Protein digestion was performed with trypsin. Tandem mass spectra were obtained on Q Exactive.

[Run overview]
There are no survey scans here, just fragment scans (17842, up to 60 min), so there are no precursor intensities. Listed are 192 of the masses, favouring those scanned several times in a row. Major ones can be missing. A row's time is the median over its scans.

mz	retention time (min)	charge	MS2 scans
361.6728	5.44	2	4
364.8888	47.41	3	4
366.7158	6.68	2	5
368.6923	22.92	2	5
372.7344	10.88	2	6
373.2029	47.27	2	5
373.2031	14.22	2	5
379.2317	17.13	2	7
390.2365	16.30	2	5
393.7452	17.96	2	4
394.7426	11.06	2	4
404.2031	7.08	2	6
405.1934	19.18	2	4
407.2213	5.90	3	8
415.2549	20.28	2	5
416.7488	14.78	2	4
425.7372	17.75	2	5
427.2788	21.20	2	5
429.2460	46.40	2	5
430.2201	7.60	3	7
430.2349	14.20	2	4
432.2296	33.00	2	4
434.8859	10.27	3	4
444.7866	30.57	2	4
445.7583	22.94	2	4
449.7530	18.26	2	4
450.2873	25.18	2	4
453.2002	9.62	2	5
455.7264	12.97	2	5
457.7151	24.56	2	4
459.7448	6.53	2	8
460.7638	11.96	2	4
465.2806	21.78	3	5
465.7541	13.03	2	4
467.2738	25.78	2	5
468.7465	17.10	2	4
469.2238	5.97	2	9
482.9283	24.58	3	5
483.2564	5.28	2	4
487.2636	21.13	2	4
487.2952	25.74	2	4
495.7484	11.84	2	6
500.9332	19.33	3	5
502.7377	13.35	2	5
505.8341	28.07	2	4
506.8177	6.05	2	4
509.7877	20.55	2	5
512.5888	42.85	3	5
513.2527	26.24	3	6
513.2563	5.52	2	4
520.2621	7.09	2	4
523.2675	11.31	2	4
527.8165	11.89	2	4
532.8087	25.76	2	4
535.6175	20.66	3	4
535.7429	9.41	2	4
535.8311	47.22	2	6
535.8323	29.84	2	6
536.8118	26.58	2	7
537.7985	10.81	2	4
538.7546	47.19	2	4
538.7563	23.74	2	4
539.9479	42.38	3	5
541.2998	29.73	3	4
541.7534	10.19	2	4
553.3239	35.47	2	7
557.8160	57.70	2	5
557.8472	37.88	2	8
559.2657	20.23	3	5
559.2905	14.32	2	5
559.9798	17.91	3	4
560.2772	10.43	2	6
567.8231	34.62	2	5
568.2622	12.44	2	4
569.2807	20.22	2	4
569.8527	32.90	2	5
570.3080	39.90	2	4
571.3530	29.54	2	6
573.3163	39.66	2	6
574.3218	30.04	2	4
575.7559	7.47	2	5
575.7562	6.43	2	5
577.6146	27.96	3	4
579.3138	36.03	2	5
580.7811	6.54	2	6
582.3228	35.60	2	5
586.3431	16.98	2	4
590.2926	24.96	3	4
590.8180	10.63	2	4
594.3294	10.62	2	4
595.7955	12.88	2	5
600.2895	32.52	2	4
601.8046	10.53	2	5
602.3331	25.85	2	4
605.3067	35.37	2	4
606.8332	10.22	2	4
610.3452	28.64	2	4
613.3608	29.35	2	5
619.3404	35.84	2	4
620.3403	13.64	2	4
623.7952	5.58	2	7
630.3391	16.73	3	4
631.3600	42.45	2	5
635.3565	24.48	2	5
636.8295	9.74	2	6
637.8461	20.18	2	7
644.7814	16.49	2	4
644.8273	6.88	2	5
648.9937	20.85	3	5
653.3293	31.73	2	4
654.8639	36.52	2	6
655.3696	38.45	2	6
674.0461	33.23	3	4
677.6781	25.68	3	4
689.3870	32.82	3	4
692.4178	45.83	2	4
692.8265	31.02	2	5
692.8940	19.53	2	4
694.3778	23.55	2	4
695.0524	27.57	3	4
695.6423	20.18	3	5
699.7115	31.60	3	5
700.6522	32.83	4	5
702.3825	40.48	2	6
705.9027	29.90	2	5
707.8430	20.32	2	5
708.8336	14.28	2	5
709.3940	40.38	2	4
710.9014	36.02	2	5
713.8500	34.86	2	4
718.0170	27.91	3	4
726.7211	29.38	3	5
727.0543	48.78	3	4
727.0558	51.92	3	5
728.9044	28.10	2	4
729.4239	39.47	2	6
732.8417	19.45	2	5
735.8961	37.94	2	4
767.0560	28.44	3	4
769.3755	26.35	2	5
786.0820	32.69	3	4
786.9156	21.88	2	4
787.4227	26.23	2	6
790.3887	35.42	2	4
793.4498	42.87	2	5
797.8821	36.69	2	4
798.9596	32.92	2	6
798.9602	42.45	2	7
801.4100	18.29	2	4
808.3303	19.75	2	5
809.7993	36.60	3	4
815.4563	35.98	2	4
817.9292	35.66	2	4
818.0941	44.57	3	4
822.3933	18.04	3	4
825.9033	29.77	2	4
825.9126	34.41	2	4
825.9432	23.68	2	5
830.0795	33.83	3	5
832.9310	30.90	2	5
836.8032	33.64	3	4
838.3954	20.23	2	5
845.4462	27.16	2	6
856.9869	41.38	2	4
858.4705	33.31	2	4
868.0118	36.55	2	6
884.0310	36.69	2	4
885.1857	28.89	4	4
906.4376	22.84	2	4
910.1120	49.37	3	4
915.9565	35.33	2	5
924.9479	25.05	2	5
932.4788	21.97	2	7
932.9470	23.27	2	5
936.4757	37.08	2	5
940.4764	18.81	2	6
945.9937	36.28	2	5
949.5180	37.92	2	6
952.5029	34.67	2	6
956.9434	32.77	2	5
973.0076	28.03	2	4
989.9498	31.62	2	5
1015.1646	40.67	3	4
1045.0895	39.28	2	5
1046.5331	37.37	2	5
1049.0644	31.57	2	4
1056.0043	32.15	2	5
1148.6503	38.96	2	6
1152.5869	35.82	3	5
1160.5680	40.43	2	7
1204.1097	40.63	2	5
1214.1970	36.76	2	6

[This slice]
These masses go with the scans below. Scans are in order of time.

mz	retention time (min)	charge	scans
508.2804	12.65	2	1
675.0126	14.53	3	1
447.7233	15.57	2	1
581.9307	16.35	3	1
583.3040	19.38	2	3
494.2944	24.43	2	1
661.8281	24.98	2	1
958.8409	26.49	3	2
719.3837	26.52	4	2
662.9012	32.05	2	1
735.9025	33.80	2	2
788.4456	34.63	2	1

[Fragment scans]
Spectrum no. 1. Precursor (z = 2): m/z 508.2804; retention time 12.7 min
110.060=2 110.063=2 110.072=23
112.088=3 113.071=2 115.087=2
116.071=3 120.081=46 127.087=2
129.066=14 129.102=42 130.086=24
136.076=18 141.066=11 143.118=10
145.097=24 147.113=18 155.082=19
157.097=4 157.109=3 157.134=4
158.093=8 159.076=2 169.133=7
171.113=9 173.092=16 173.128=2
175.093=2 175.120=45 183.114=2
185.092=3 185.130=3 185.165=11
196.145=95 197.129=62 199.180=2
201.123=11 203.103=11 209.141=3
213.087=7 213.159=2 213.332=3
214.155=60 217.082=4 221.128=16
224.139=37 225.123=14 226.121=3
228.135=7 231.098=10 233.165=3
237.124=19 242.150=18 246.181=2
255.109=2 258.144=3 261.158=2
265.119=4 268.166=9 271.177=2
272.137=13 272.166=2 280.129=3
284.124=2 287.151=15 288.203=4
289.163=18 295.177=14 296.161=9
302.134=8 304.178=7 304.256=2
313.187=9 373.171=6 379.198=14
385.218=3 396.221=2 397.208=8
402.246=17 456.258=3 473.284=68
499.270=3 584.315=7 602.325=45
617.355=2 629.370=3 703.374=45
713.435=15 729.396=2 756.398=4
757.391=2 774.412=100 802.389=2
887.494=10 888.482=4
Peak annotations:
y1 +R: 175.120
y2 +N: 289.163
y3 +L: 402.246
y4 +A: 473.284
y5 +E: 602.325
y6 +T: 703.374
y7 +A: 774.412
y8 +L: 887.494
b2 +QL: 242.150
b3 +A: 313.187
y1-18: 157.109
y1-17: 158.093
y2-17: 272.137
y3-17: 385.218
y4-17: 456.258
y5-18: 584.315
y7-18: 756.398
y7-17: 757.391
y7-17(2+): 379.198
b2-18: 224.139
b2-17: 225.123
b3-18: 295.177
b3-17: 296.161
b4-18: 396.221
b4-17: 397.208
a2: 214.155
precursor-18(2+): 499.270
internal AT-28: 145.097
internal AT-18: 155.082
internal LA-28: 157.134
internal AT: 173.092
internal LA: 185.130
internal TE-28: 203.103
internal TE-18: 213.087
internal LN: 228.135
internal TE: 231.098
internal ATE-18: 284.124
internal ATE: 302.134
internal ATEA: 373.171
imm(R-17): 112.088
First choice: QLATEALNR
Match confidence: confident

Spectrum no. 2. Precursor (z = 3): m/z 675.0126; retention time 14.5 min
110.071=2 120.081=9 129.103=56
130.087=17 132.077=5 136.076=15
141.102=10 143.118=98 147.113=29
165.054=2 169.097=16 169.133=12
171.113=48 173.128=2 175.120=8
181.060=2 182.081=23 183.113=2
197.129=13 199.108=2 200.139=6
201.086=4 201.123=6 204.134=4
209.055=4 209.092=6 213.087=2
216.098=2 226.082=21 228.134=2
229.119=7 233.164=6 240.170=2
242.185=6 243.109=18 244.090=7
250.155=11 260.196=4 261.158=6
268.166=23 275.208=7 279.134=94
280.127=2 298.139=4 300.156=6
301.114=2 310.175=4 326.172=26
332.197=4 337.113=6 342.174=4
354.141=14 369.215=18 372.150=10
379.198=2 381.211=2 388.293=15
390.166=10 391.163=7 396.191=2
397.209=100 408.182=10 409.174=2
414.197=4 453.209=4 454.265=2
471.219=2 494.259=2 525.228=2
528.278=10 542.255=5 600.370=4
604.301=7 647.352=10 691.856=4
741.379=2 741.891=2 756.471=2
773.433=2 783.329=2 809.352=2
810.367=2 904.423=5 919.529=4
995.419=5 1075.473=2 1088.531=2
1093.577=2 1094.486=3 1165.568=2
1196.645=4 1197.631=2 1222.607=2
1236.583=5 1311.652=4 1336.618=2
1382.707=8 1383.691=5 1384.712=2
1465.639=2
Peak annotations:
y1 +K: 147.113
y2 +K: 275.208
y3 +L: 388.293
y5 +PD: 600.370
y6 +R: 756.471
y7 +Y: 919.529
y9 +NY: 1196.645
y10 +D: 1311.652
y11 +A: 1382.707
y11(2+): 691.856
y12(2+) +V: 741.379
b2 +AV: 171.113
b3 +E: 300.156
b4 +N: 414.197
b5 +Q: 542.255
y1-18: 129.103
y1-17: 130.087
b4-18: 396.191
b5-17: 525.228
b8-17: 810.367
a2: 143.118
internal ADN: 301.114
internal PDL: 326.172
internal NQV: 342.174
internal ENQ-18: 354.141
internal ENQ: 372.150
internal PDLK: 454.265
internal VENQ: 471.219
imm(Y): 136.076
First choice: AVENQVADNYYRPDLKK
Match confidence: confident

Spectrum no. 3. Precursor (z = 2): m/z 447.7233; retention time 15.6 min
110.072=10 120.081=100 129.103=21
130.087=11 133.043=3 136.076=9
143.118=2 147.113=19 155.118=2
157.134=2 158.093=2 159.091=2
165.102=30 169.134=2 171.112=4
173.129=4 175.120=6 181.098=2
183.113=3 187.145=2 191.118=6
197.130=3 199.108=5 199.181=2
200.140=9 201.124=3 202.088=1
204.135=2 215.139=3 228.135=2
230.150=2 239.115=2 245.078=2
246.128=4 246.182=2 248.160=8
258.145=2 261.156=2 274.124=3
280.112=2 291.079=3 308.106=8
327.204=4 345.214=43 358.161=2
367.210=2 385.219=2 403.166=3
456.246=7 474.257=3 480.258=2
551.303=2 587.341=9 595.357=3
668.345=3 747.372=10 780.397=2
Peak annotations:
y1 +K: 147.113
y2 +T: 248.160
y3 +P: 345.214
y4 +E: 474.257
y5 +L: 587.341
y6 +C(+57.02): 747.372
b2 +FC(+57.02): 308.106
y1-18: 129.103
y1-17: 130.087
y2-18: 230.150
y3-18: 327.204
y4-18: 456.246
a2: 280.112
internal PT-28: 171.112
internal PT-18: 181.098
internal PT: 199.108
internal C(+57.02)L-28: 246.128
internal C(+57.02)L: 274.124
internal C(+57.02)LE: 403.166
imm(F): 120.081
imm(C(cam)): 133.043
First choice: FC(+57.02)LEPTK
Match confidence: confident

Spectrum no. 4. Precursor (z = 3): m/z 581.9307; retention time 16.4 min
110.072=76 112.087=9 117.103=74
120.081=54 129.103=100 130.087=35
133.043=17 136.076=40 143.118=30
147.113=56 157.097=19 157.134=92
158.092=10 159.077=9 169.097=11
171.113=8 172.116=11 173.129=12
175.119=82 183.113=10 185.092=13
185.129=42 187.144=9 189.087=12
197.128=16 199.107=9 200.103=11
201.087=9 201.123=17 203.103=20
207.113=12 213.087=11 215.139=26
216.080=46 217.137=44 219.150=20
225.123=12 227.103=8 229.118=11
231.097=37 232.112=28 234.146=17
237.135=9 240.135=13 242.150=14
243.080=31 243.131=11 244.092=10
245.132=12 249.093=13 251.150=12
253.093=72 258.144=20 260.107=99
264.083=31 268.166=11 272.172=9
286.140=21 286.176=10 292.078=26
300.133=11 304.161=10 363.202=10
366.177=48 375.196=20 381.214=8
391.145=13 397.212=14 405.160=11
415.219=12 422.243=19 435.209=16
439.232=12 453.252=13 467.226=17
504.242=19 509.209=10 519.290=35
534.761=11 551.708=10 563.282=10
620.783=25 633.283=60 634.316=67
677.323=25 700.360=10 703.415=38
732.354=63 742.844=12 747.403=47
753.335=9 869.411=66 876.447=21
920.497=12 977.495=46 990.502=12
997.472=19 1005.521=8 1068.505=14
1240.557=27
Peak annotations:
y1 +R: 175.119
y2 +E: 304.161
y3 +A: 375.196
y4 +E: 504.242
y5 +E: 633.283
y6 +V: 732.354
y7 +H: 869.411
y7(2+): 435.209
y8 +Q: 997.472
y9 +A: 1068.505
y9(2+): 534.761
y12(2+) +LGD: 677.323
y13(2+) +M: 742.844
b2 +VC(+57.02): 260.107
b3 +M: 391.145
b11: 1240.557
b11(2+): 620.783
y1-17: 158.092
a2: 232.112
internal GDA: 244.092
internal LGD: 286.140
internal HVE: 366.177
internal C(+57.02)ML: 405.160
imm(H): 110.072
imm(R-17): 112.087
imm(C(cam)): 133.043
First choice: VC(+57.02)MLGDAQHVEEAER
Match confidence: confident

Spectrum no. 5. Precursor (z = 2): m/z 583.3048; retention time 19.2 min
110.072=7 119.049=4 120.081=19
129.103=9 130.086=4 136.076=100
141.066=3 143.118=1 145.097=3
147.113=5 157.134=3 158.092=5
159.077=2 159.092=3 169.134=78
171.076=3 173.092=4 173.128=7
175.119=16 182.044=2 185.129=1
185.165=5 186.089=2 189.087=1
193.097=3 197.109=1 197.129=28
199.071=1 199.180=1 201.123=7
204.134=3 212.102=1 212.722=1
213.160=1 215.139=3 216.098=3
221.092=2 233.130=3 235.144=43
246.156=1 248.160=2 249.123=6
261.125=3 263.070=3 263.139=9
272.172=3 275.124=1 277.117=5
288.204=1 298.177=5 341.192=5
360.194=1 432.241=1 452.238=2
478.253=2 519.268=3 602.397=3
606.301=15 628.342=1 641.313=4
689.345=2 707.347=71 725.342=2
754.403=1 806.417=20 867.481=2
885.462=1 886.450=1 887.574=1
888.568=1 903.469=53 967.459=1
Peak annotations:
y1 +R: 175.119
y2 +A: 246.156
y4 +SW: 519.268
y5 +S: 606.301
y6 +T: 707.347
y7 +V: 806.417
y8 +P: 903.469
y8(2+): 452.238
b2 +VY: 263.139
b3 +P: 360.194
y1-17: 158.092
y8-18: 885.462
y8-17: 886.450
a2: 235.144
internal PV-28: 169.134
internal TS-18: 171.076
internal VT-28: 173.128
internal TS: 189.087
internal PV: 197.129
internal VT: 201.123
internal YP-28: 233.130
internal YP: 261.125
internal PVT: 298.177
imm(Y): 136.076
imm(W): 159.092
First choice: VYPVTSSWAR
Match confidence: confident

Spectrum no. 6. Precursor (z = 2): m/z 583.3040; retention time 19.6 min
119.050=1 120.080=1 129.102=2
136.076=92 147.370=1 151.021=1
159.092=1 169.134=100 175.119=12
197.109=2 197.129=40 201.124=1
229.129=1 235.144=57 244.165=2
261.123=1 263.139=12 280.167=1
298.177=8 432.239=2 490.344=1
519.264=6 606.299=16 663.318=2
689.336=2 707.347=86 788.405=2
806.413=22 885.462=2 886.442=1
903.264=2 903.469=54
Same precursor as scan 5 and at about the same time. Shared peaks include scan 5's b2, y1, y4, y5, y6, y7 and y8.
Peak annotations:
y1 +R: 175.119
y3 +WA: 432.239
y4 +S: 519.264
y5 +S: 606.299
y6 +T: 707.347
y7 +V: 806.413
y8 +P: 903.469
b2 +VY: 263.139
y2-17: 229.129
y6-18: 689.336
y7-18: 788.405
y8-18: 885.462
y8-17: 886.442
a2: 235.144
internal PV-28: 169.134
internal PV: 197.129
internal VT: 201.124
internal YP: 261.123
internal PVT-18: 280.167
internal PVT: 298.177
imm(Y): 136.076
imm(W): 159.092
First choice: VYPVTSSWAR
Match confidence: confident

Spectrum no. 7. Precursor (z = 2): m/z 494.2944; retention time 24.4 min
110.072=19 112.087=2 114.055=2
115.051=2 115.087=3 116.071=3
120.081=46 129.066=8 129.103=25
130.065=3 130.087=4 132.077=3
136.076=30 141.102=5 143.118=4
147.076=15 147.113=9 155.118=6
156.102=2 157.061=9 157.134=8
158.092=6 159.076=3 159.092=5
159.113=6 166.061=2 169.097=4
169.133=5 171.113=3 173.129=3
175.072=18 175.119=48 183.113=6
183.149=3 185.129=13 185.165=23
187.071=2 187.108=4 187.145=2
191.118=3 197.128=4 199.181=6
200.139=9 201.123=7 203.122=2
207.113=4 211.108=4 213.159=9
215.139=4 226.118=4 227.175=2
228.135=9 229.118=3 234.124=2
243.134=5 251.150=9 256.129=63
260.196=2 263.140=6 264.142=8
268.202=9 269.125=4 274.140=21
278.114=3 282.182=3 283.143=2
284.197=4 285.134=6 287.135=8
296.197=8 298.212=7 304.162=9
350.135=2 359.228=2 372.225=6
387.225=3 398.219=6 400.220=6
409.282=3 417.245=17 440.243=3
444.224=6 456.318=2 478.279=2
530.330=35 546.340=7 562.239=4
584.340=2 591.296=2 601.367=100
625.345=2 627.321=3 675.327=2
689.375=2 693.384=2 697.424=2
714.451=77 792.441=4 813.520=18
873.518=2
Peak annotations:
y1 +R: 175.119
y2 +E: 304.162
y3 +I: 417.245
y4 +L: 530.330
y5 +A: 601.367
y6 +I: 714.451
y7 +V: 813.520
b2 +SS: 175.072
b3 +V: 274.140
b4 +I: 387.225
y1-17: 158.092
y2-17: 287.135
y3-17: 400.220
y5-17: 584.340
y6-17: 697.424
b2-18: 157.061
b3-18: 256.129
a2: 147.076
a4: 359.228
internal IA-28: 157.134
internal SV-28: 159.113
internal SV-18: 169.097
internal IA: 185.129
internal VI-28: 185.165
internal SV: 187.108
internal LI-28: 199.181
internal VI: 213.159
internal IE-28: 215.139
internal LI: 227.175
internal IE: 243.134
internal VIA: 284.197
internal IAL: 298.212
imm(R-17): 112.087
First choice: SSVIALIER
Match confidence: confident

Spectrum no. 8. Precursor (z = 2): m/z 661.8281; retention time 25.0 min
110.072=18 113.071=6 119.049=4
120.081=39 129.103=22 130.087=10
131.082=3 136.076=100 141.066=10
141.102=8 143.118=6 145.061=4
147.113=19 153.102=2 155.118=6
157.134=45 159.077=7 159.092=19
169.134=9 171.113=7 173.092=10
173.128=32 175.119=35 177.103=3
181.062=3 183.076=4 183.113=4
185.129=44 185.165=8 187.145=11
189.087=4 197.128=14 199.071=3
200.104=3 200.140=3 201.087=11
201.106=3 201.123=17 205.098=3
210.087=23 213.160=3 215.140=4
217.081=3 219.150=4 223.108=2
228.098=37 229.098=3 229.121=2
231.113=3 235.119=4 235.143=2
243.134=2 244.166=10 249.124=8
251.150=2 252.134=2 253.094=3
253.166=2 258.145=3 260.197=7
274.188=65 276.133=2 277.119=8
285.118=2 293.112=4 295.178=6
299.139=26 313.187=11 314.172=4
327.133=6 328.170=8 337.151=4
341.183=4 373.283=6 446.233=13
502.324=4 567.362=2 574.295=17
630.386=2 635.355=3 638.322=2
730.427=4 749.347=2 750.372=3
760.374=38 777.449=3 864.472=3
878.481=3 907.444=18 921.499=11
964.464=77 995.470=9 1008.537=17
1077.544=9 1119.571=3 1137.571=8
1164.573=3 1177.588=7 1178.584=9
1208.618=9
Peak annotations:
y1 +R: 175.119
y2 +V: 274.188
y4 +GD: 446.233
y5 +Q: 574.295
y6 +W: 760.374
y7 +F: 907.444
y8 +G: 964.464
y9 +I: 1077.544
y10 +S: 1164.573
b2 +GT: 159.077
b2-18: 141.066
b3-18: 228.098
b4-18: 341.183
a2: 131.082
internal SIG: 258.145
imm(F): 120.081
imm(W): 159.092
First choice: GTSIGFWQGDVR
Match confidence: confident

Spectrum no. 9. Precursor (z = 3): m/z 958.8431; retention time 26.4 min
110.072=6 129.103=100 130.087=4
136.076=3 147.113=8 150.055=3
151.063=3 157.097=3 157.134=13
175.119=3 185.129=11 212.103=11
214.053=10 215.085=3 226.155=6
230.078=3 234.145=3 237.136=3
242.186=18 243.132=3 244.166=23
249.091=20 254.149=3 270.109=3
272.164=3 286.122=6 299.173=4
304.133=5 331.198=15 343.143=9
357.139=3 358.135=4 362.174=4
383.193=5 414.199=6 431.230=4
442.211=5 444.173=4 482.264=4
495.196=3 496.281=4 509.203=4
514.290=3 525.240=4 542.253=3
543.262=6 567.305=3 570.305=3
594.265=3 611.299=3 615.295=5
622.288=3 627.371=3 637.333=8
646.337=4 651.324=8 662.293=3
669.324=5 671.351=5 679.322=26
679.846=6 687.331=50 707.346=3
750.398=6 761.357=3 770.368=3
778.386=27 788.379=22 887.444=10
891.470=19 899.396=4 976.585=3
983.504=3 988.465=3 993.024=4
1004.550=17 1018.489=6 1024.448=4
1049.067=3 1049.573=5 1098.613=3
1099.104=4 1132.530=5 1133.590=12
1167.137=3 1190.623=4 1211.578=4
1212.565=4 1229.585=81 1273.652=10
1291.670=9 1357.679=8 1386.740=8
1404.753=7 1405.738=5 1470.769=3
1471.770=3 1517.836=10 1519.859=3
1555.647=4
Peak annotations:
y1 +K: 147.113
y2 +P: 244.166
y3 +S: 331.198
y7: 687.331
y8 +T: 788.379
y9 +V: 887.444
y10 +M: 1018.489
y11 +N: 1132.530
y12 +P: 1229.585
y12(2+): 615.295
y13 +K: 1357.679
y14 +L: 1470.769
y20(2+): 1049.067
y21(2+) +V: 1098.613
y22(2+) +H: 1167.137
b2 +AL: 185.129
b3 +N: 299.173
b4 +D: 414.199
b5 +Q: 542.253
b6 +H: 679.322
b7 +V: 778.386
b8 +L: 891.470
b9 +L: 1004.550
b10 +E: 1133.590
b10(2+): 567.305
b11 +G: 1190.623
b12 +T: 1291.670
b12(2+): 646.337
b13 +L: 1404.753
b14 +L: 1517.836
y1-18: 129.103
y1-17: 130.087
y2-18: 226.155
y3-18(2+): 157.097
y7-18: 669.324
y8-18: 770.368
y12-18: 1211.578
y12-17: 1212.565
b6-17: 662.293
b7-17: 761.357
b12-18: 1273.652
b12-18(2+): 637.333
b13-18: 1386.740
a2: 157.134
a6: 651.324
internal PN: 212.103
internal ND: 230.078
internal HV: 237.136
internal LK: 242.186
internal LE: 243.132
internal PNM: 343.143
internal PGSD: 357.139
internal NDQ: 358.135
internal PNMV: 442.211
internal PGSDS: 444.173
internal NDQH: 495.196
internal PNMVT: 543.262
imm(H): 110.072
y20(2+) 13C: 1049.573
y14 13C: 1471.770
First choice: ALNDQHVLLEGTLLKPNMVTPGSDSPK
Match confidence: confident

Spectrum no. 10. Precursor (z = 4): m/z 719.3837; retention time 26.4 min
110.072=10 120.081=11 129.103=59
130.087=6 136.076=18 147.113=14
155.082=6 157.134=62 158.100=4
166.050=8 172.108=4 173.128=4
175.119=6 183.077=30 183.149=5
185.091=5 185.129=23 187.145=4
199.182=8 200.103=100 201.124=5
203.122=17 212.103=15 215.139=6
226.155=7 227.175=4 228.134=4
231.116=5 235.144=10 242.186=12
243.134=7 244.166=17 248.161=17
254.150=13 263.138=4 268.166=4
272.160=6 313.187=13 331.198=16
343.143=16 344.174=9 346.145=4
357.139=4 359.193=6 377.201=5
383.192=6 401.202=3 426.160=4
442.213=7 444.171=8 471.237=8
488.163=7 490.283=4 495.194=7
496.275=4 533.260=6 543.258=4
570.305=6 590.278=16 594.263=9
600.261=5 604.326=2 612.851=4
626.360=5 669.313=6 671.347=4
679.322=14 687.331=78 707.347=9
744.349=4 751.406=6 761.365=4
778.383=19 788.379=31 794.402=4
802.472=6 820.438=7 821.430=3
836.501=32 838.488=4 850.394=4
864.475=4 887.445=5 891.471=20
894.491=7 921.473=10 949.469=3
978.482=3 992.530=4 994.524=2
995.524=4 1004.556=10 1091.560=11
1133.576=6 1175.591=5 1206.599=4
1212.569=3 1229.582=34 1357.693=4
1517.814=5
The same neutral mass as scan 9, at another charge and at about the same time. Recurring here: scan 9's y1, y2, y3, y7, y8, y9, y12 and y13.
Peak annotations:
y1 +K: 147.113
y2 +P: 244.166
y3 +S: 331.198
y5 +SD: 533.260
y6 +G: 590.278
y7 +P: 687.331
y7(2+): 344.174
y8 +T: 788.379
y9 +V: 887.445
y12 +PNM: 1229.582
y13 +K: 1357.693
y19(2+): 992.530
b2 +AL: 185.129
b6: 679.322
b7 +V: 778.383
b8 +L: 891.471
b9 +L: 1004.556
b14: 1517.814
b18(2+): 994.524
y1-18: 129.103
y1-17: 130.087
y2-18: 226.155
y3-18: 313.187
y7-18: 669.313
y12-17: 1212.569
b7-17: 761.365
a2: 157.134
internal GTL-18: 254.150
internal GTL: 272.160
internal PNM: 343.143
internal PGSD: 357.139
internal LEGT: 401.202
internal PNMV: 442.213
internal PGSDS: 444.171
internal KPNM: 471.237
internal NDQH: 495.194
internal PNMVT: 543.258
imm(H): 110.072
First choice: ALNDQHVLLEGTLLKPNMVTPGSDSPK
Match confidence: confident

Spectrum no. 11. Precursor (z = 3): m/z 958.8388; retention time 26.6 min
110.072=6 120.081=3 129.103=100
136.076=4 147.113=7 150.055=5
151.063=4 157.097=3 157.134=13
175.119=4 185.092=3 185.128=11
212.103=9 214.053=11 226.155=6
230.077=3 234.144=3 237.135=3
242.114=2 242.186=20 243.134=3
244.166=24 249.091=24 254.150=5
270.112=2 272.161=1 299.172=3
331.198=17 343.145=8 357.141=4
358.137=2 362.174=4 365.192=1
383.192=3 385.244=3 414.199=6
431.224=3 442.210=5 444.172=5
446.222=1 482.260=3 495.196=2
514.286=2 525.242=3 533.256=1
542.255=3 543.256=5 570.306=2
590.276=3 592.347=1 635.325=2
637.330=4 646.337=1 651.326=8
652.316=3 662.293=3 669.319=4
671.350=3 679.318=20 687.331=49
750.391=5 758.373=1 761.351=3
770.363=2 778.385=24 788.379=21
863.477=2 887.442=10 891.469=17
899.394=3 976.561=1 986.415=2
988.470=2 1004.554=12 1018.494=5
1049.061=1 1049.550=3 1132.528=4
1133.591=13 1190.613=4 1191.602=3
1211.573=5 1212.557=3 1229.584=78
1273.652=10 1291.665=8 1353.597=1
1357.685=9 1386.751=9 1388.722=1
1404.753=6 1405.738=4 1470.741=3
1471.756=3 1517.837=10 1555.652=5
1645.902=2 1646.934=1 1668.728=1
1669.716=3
Same neutral mass as scan 10, at another charge and at about the same time. Recurring here: that scan's y3, y5, y6, y7, y8, y9, y12 and y13.
Peak annotations:
y1 +K: 147.113
y2 +P: 244.166
y3 +S: 331.198
y4 +D: 446.222
y5 +S: 533.256
y6 +G: 590.276
y7 +P: 687.331
y8 +T: 788.379
y9 +V: 887.442
y10 +M: 1018.494
y11 +N: 1132.528
y12 +P: 1229.584
y13 +K: 1357.685
y20(2+): 1049.061
b2 +AL: 185.128
b3 +N: 299.172
b4 +D: 414.199
b5 +Q: 542.255
b6 +H: 679.318
b7 +V: 778.385
b8 +L: 891.469
b9 +L: 1004.554
b10 +E: 1133.591
b11 +G: 1190.613
b12 +T: 1291.665
b12(2+): 646.337
b13 +L: 1404.753
b14 +L: 1517.837
y1-18: 129.103
y2-18: 226.155
y3-18(2+): 157.097
y7-18: 669.319
y8-18: 770.363
y12-18: 1211.573
y12-17: 1212.557
b6-17: 662.293
b7-17: 761.351
b12-18: 1273.652
b12-18(2+): 637.330
b13-18: 1386.751
b16-17(2+): 863.477
a2: 157.134
a6: 651.326
a7: 750.391
a9: 976.561
internal SP: 185.092
internal PN: 212.103
internal ND: 230.077
internal HV: 237.135
internal PGS: 242.114
internal LK: 242.186
internal LE: 243.134
internal GTL-18: 254.150
internal GTL: 272.161
internal PNM: 343.145
internal PGSD: 357.141
internal NDQ: 358.137
internal QHV: 365.192
internal GTLL: 385.244
internal PNMV: 442.210
internal PGSDS: 444.172
internal NDQH: 495.196
internal PNMVT: 543.256
imm(H): 110.072
First choice: ALNDQHVLLEGTLLKPNMVTPGSDSPK
Match confidence: confident

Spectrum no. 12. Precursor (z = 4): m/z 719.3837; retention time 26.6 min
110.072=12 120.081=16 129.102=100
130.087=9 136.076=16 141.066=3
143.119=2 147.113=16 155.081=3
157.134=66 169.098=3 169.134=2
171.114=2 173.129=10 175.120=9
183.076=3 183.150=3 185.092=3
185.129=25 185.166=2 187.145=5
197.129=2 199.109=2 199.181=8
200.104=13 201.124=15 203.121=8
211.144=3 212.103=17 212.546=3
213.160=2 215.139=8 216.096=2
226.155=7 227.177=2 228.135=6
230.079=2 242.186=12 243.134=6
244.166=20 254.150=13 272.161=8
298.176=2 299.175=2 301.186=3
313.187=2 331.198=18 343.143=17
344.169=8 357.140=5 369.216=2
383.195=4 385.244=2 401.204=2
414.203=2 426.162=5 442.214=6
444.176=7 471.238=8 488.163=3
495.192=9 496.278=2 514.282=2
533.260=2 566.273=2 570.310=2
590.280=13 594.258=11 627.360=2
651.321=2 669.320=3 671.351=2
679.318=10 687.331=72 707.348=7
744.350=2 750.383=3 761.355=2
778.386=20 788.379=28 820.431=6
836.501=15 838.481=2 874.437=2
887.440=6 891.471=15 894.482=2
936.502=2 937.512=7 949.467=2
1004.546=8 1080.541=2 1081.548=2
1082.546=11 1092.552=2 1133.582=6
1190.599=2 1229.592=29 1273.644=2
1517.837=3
The same precursor as scan 10 and at about the same time. The peaks in common include that scan's y3, y5, y6, y7, y7(2+), y8, y9 and y12.
Peak annotations:
y1 +K: 147.113
y2 +P: 244.166
y3 +S: 331.198
y5 +SD: 533.260
y6 +G: 590.280
y7 +P: 687.331
y7(2+): 344.169
y8 +T: 788.379
y9 +V: 887.440
y12 +PNM: 1229.592
b2 +AL: 185.129
b3 +N: 299.175
b4 +D: 414.203
b6 +QH: 679.318
b7 +V: 778.386
b8 +L: 891.471
b9 +L: 1004.546
b14: 1517.837
y1-18: 129.102
y1-17: 130.087
y2-18: 226.155
y3-18: 313.187
y7-18: 669.320
b7-17: 761.355
b8-17: 874.437
b12-18: 1273.644
a2: 157.134
a6: 651.321
internal PG: 155.081
internal TP-28: 171.114
internal VT-28: 173.129
internal SP: 185.092
internal VL-28: 185.166
internal TL-28: 187.145
internal TL-18: 197.129
internal TP: 199.109
internal LL-28: 199.181
internal VT: 201.124
internal PN: 212.103
internal VL: 213.160
internal TL: 215.139
internal LL: 227.177
internal LN: 228.135
internal ND: 230.079
internal LK: 242.186
internal LE: 243.134
internal GTL-18: 254.150
internal GTL: 272.161
internal VTP: 298.176
internal PNM: 343.143
internal PGSD: 357.140
internal GTLL: 385.244
internal LEGT: 401.204
internal PNMV: 442.214
internal PGSDS: 444.176
internal KPNM: 471.238
internal NDQH: 495.192
imm(H): 110.072
First choice: ALNDQHVLLEGTLLKPNMVTPGSDSPK
Match confidence: confident

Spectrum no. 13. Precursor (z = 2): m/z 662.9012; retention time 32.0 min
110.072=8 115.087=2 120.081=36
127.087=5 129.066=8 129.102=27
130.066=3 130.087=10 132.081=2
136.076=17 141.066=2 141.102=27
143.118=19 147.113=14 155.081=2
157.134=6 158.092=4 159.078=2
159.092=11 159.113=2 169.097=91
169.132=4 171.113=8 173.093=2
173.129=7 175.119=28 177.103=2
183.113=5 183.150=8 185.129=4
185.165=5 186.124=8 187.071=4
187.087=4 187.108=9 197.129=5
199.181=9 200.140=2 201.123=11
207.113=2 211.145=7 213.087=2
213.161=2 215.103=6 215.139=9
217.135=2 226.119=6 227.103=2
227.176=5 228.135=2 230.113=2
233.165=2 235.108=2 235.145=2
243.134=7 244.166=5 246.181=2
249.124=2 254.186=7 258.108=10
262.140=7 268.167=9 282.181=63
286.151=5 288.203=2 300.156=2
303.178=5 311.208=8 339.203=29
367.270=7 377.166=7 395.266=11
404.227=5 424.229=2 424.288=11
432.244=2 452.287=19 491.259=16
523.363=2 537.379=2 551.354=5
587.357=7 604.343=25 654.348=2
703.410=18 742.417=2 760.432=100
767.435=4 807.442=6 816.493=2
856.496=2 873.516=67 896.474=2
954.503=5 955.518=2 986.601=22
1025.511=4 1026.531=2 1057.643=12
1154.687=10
Peak annotations:
y1 +R: 175.119
y2 +Q: 303.178
y3 +T: 404.227
y4 +S: 491.259
y5 +I: 604.343
y6 +V: 703.410
y7 +G: 760.432
y8 +L: 873.516
y9 +I: 986.601
y10 +A: 1057.643
y11 +P: 1154.687
b2 +GI: 171.113
b3 +P: 268.167
b4 +A: 339.203
b5 +I: 452.287
y1-17: 158.092
y2-17: 286.151
y7-18: 742.417
y8-17: 856.496
a2: 143.118
a4: 311.208
internal IPA: 282.181
internal IPAI: 395.266
internal PAILGV: 551.354
First choice: GIPAILGVISTQR
Match confidence: confident

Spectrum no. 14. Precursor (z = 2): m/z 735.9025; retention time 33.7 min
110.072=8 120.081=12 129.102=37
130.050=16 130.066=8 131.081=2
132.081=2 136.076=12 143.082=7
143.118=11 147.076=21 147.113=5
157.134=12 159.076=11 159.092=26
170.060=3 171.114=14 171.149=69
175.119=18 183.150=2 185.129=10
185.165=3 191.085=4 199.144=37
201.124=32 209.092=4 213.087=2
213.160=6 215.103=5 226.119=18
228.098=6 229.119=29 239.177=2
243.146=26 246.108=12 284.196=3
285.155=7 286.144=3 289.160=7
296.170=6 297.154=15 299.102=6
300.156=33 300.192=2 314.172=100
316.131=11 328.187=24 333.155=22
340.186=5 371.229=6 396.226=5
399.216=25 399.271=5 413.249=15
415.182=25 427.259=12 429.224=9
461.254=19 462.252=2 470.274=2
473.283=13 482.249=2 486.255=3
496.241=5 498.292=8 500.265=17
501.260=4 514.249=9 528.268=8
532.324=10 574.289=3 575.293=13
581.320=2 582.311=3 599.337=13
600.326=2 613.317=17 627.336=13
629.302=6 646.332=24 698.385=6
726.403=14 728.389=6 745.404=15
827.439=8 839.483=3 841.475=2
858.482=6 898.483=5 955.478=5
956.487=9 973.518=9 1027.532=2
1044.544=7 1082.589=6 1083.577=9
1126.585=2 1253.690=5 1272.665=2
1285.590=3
Peak annotations:
y1 +Q: 147.076
y2 +W: 333.155
y3 +K: 461.254
y4 +N: 575.293
y5 +A: 646.332
y6 +V: 745.404
y7 +I: 858.482
y8 +D: 973.518
y9 +A: 1044.544
y11 +DL: 1272.665
b2 +VV: 199.144
b3 +D: 314.172
b4 +L: 427.259
b5 +A: 498.292
b6 +D: 613.317
b7 +I: 726.403
y1-17: 130.050
y2-17: 316.131
y5-17: 629.302
y8-17: 956.487
y9-17: 1027.532
a2: 171.149
internal IVA: 284.196
internal VAN: 285.155
internal DLA: 300.156
internal VDL: 328.187
internal VANK: 413.249
internal DLAD: 415.182
internal NKW: 429.224
internal ANKW: 500.265
imm(W): 159.092
First choice: VVDLADIVANKWQ
Match confidence: confident

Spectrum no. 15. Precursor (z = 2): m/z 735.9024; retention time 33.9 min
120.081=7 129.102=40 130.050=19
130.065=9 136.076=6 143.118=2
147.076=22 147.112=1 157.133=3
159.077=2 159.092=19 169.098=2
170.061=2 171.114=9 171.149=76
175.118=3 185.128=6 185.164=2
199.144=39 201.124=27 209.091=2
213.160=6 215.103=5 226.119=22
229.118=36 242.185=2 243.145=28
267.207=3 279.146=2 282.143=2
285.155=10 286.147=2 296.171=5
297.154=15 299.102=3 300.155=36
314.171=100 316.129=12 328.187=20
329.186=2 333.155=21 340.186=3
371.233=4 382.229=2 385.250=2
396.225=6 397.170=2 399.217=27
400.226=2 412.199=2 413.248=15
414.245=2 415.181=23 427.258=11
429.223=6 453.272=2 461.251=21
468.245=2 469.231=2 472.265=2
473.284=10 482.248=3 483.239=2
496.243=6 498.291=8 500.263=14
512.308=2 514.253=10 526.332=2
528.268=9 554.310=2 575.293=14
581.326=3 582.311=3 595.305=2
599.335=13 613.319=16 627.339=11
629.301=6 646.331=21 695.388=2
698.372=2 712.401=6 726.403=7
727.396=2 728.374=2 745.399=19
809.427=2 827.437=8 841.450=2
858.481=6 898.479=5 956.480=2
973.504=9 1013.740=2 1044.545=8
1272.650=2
The same precursor as scan 14 and at about the same time. Recurring here: scan 14's y3, y4, y5, y6, y7, y8, y9 and y11.
Peak annotations:
y1 +Q: 147.076
y2 +W: 333.155
y3 +K: 461.251
y4 +N: 575.293
y5 +A: 646.331
y6 +V: 745.399
y7 +I: 858.481
y8 +D: 973.504
y9 +A: 1044.545
y11 +DL: 1272.650
b2 +VV: 199.144
b3 +D: 314.171
b4 +L: 427.258
b5 +A: 498.291
b6 +D: 613.319
b7 +I: 726.403
y1-17: 130.050
y2-17: 316.129
y5-17: 629.301
y6-17: 728.374
y7-17: 841.450
y8-17: 956.480
b6-18: 595.305
a2: 171.149
internal VA-28: 143.118
internal LA-28: 157.133
internal VA: 171.114
internal LA: 185.128
internal IV-28: 185.164
internal DL-28: 201.124
internal IV: 213.160
internal VD: 215.103
internal DL: 229.118
internal NK: 243.145
internal VAN: 285.155
internal DLA: 300.155
internal VDL: 328.187
internal VANK: 413.248
internal DLAD: 415.181
internal NKW: 429.223
internal ANKW: 500.263
imm(W): 159.092
First choice: VVDLADIVANKWQ
Match confidence: confident

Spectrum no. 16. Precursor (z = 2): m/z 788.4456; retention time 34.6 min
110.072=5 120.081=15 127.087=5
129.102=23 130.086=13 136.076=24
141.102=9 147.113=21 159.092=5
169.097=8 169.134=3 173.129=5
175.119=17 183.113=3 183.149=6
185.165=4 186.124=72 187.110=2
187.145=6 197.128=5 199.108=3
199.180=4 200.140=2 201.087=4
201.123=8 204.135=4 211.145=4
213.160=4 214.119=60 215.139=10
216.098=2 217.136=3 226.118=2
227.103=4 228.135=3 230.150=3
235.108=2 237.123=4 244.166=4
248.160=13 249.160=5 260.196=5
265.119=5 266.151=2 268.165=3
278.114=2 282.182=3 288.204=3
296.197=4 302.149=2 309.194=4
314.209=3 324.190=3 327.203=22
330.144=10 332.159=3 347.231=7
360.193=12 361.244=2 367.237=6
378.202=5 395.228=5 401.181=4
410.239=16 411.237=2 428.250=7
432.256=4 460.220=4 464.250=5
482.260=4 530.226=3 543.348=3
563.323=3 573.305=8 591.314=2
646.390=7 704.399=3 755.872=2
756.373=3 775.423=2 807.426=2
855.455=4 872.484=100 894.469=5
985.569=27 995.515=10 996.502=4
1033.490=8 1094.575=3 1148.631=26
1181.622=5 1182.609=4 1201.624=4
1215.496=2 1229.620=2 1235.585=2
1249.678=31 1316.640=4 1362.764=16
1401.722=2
Peak annotations:
y1 +R: 175.119
y2 +L: 288.204
y4 +GS: 432.256
y6 +TL: 646.390
y8 +PE: 872.484
y9 +L: 985.569
y10 +Y: 1148.631
y11 +T: 1249.678
y12 +L: 1362.764
b2 +NV: 214.119
b3 +L: 327.203
b4 +T: 428.250
b5 +Y: 591.314
b6 +L: 704.399
y8-17: 855.455
b3-18: 309.194
b4-18: 410.239
b5-18: 573.305
a2: 186.124
a5: 563.323
internal SL-28: 173.129
internal SL-18: 183.113
internal LP-28: 183.149
internal VL-28: 185.165
internal LT-28: 187.145
internal LT-18: 197.128
internal PE-28: 199.108
internal SL: 201.123
internal LP: 211.145
internal VL: 213.160
internal LT: 215.139
internal PE: 227.103
internal TY-28: 237.123
internal TY: 265.119
internal VLT-18: 296.197
internal VLT: 314.209
internal LTY-18: 360.193
internal LTY: 378.202
imm(Y): 136.076
First choice: NVLTYLPETLGSLR
Match confidence: probable

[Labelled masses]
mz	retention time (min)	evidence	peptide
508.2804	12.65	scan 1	QLATEALNR
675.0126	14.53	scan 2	AVENQVADNYYRPDLKK
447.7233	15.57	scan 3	FC(+57.02)LEPTK
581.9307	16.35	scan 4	VC(+57.02)MLGDAQHVEEAER
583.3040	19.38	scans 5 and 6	VYPVTSSWAR
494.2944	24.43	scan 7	SSVIALIER
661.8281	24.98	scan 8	GTSIGFWQGDVR
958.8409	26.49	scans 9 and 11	ALNDQHVLLEGTLLKPNMVTPGSDSPK
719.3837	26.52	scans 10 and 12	ALNDQHVLLEGTLLKPNMVTPGSDSPK
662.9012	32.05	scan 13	GIPAILGVISTQR
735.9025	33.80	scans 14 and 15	VVDLADIVANKWQ
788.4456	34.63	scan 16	NVLTYLPETLGSLR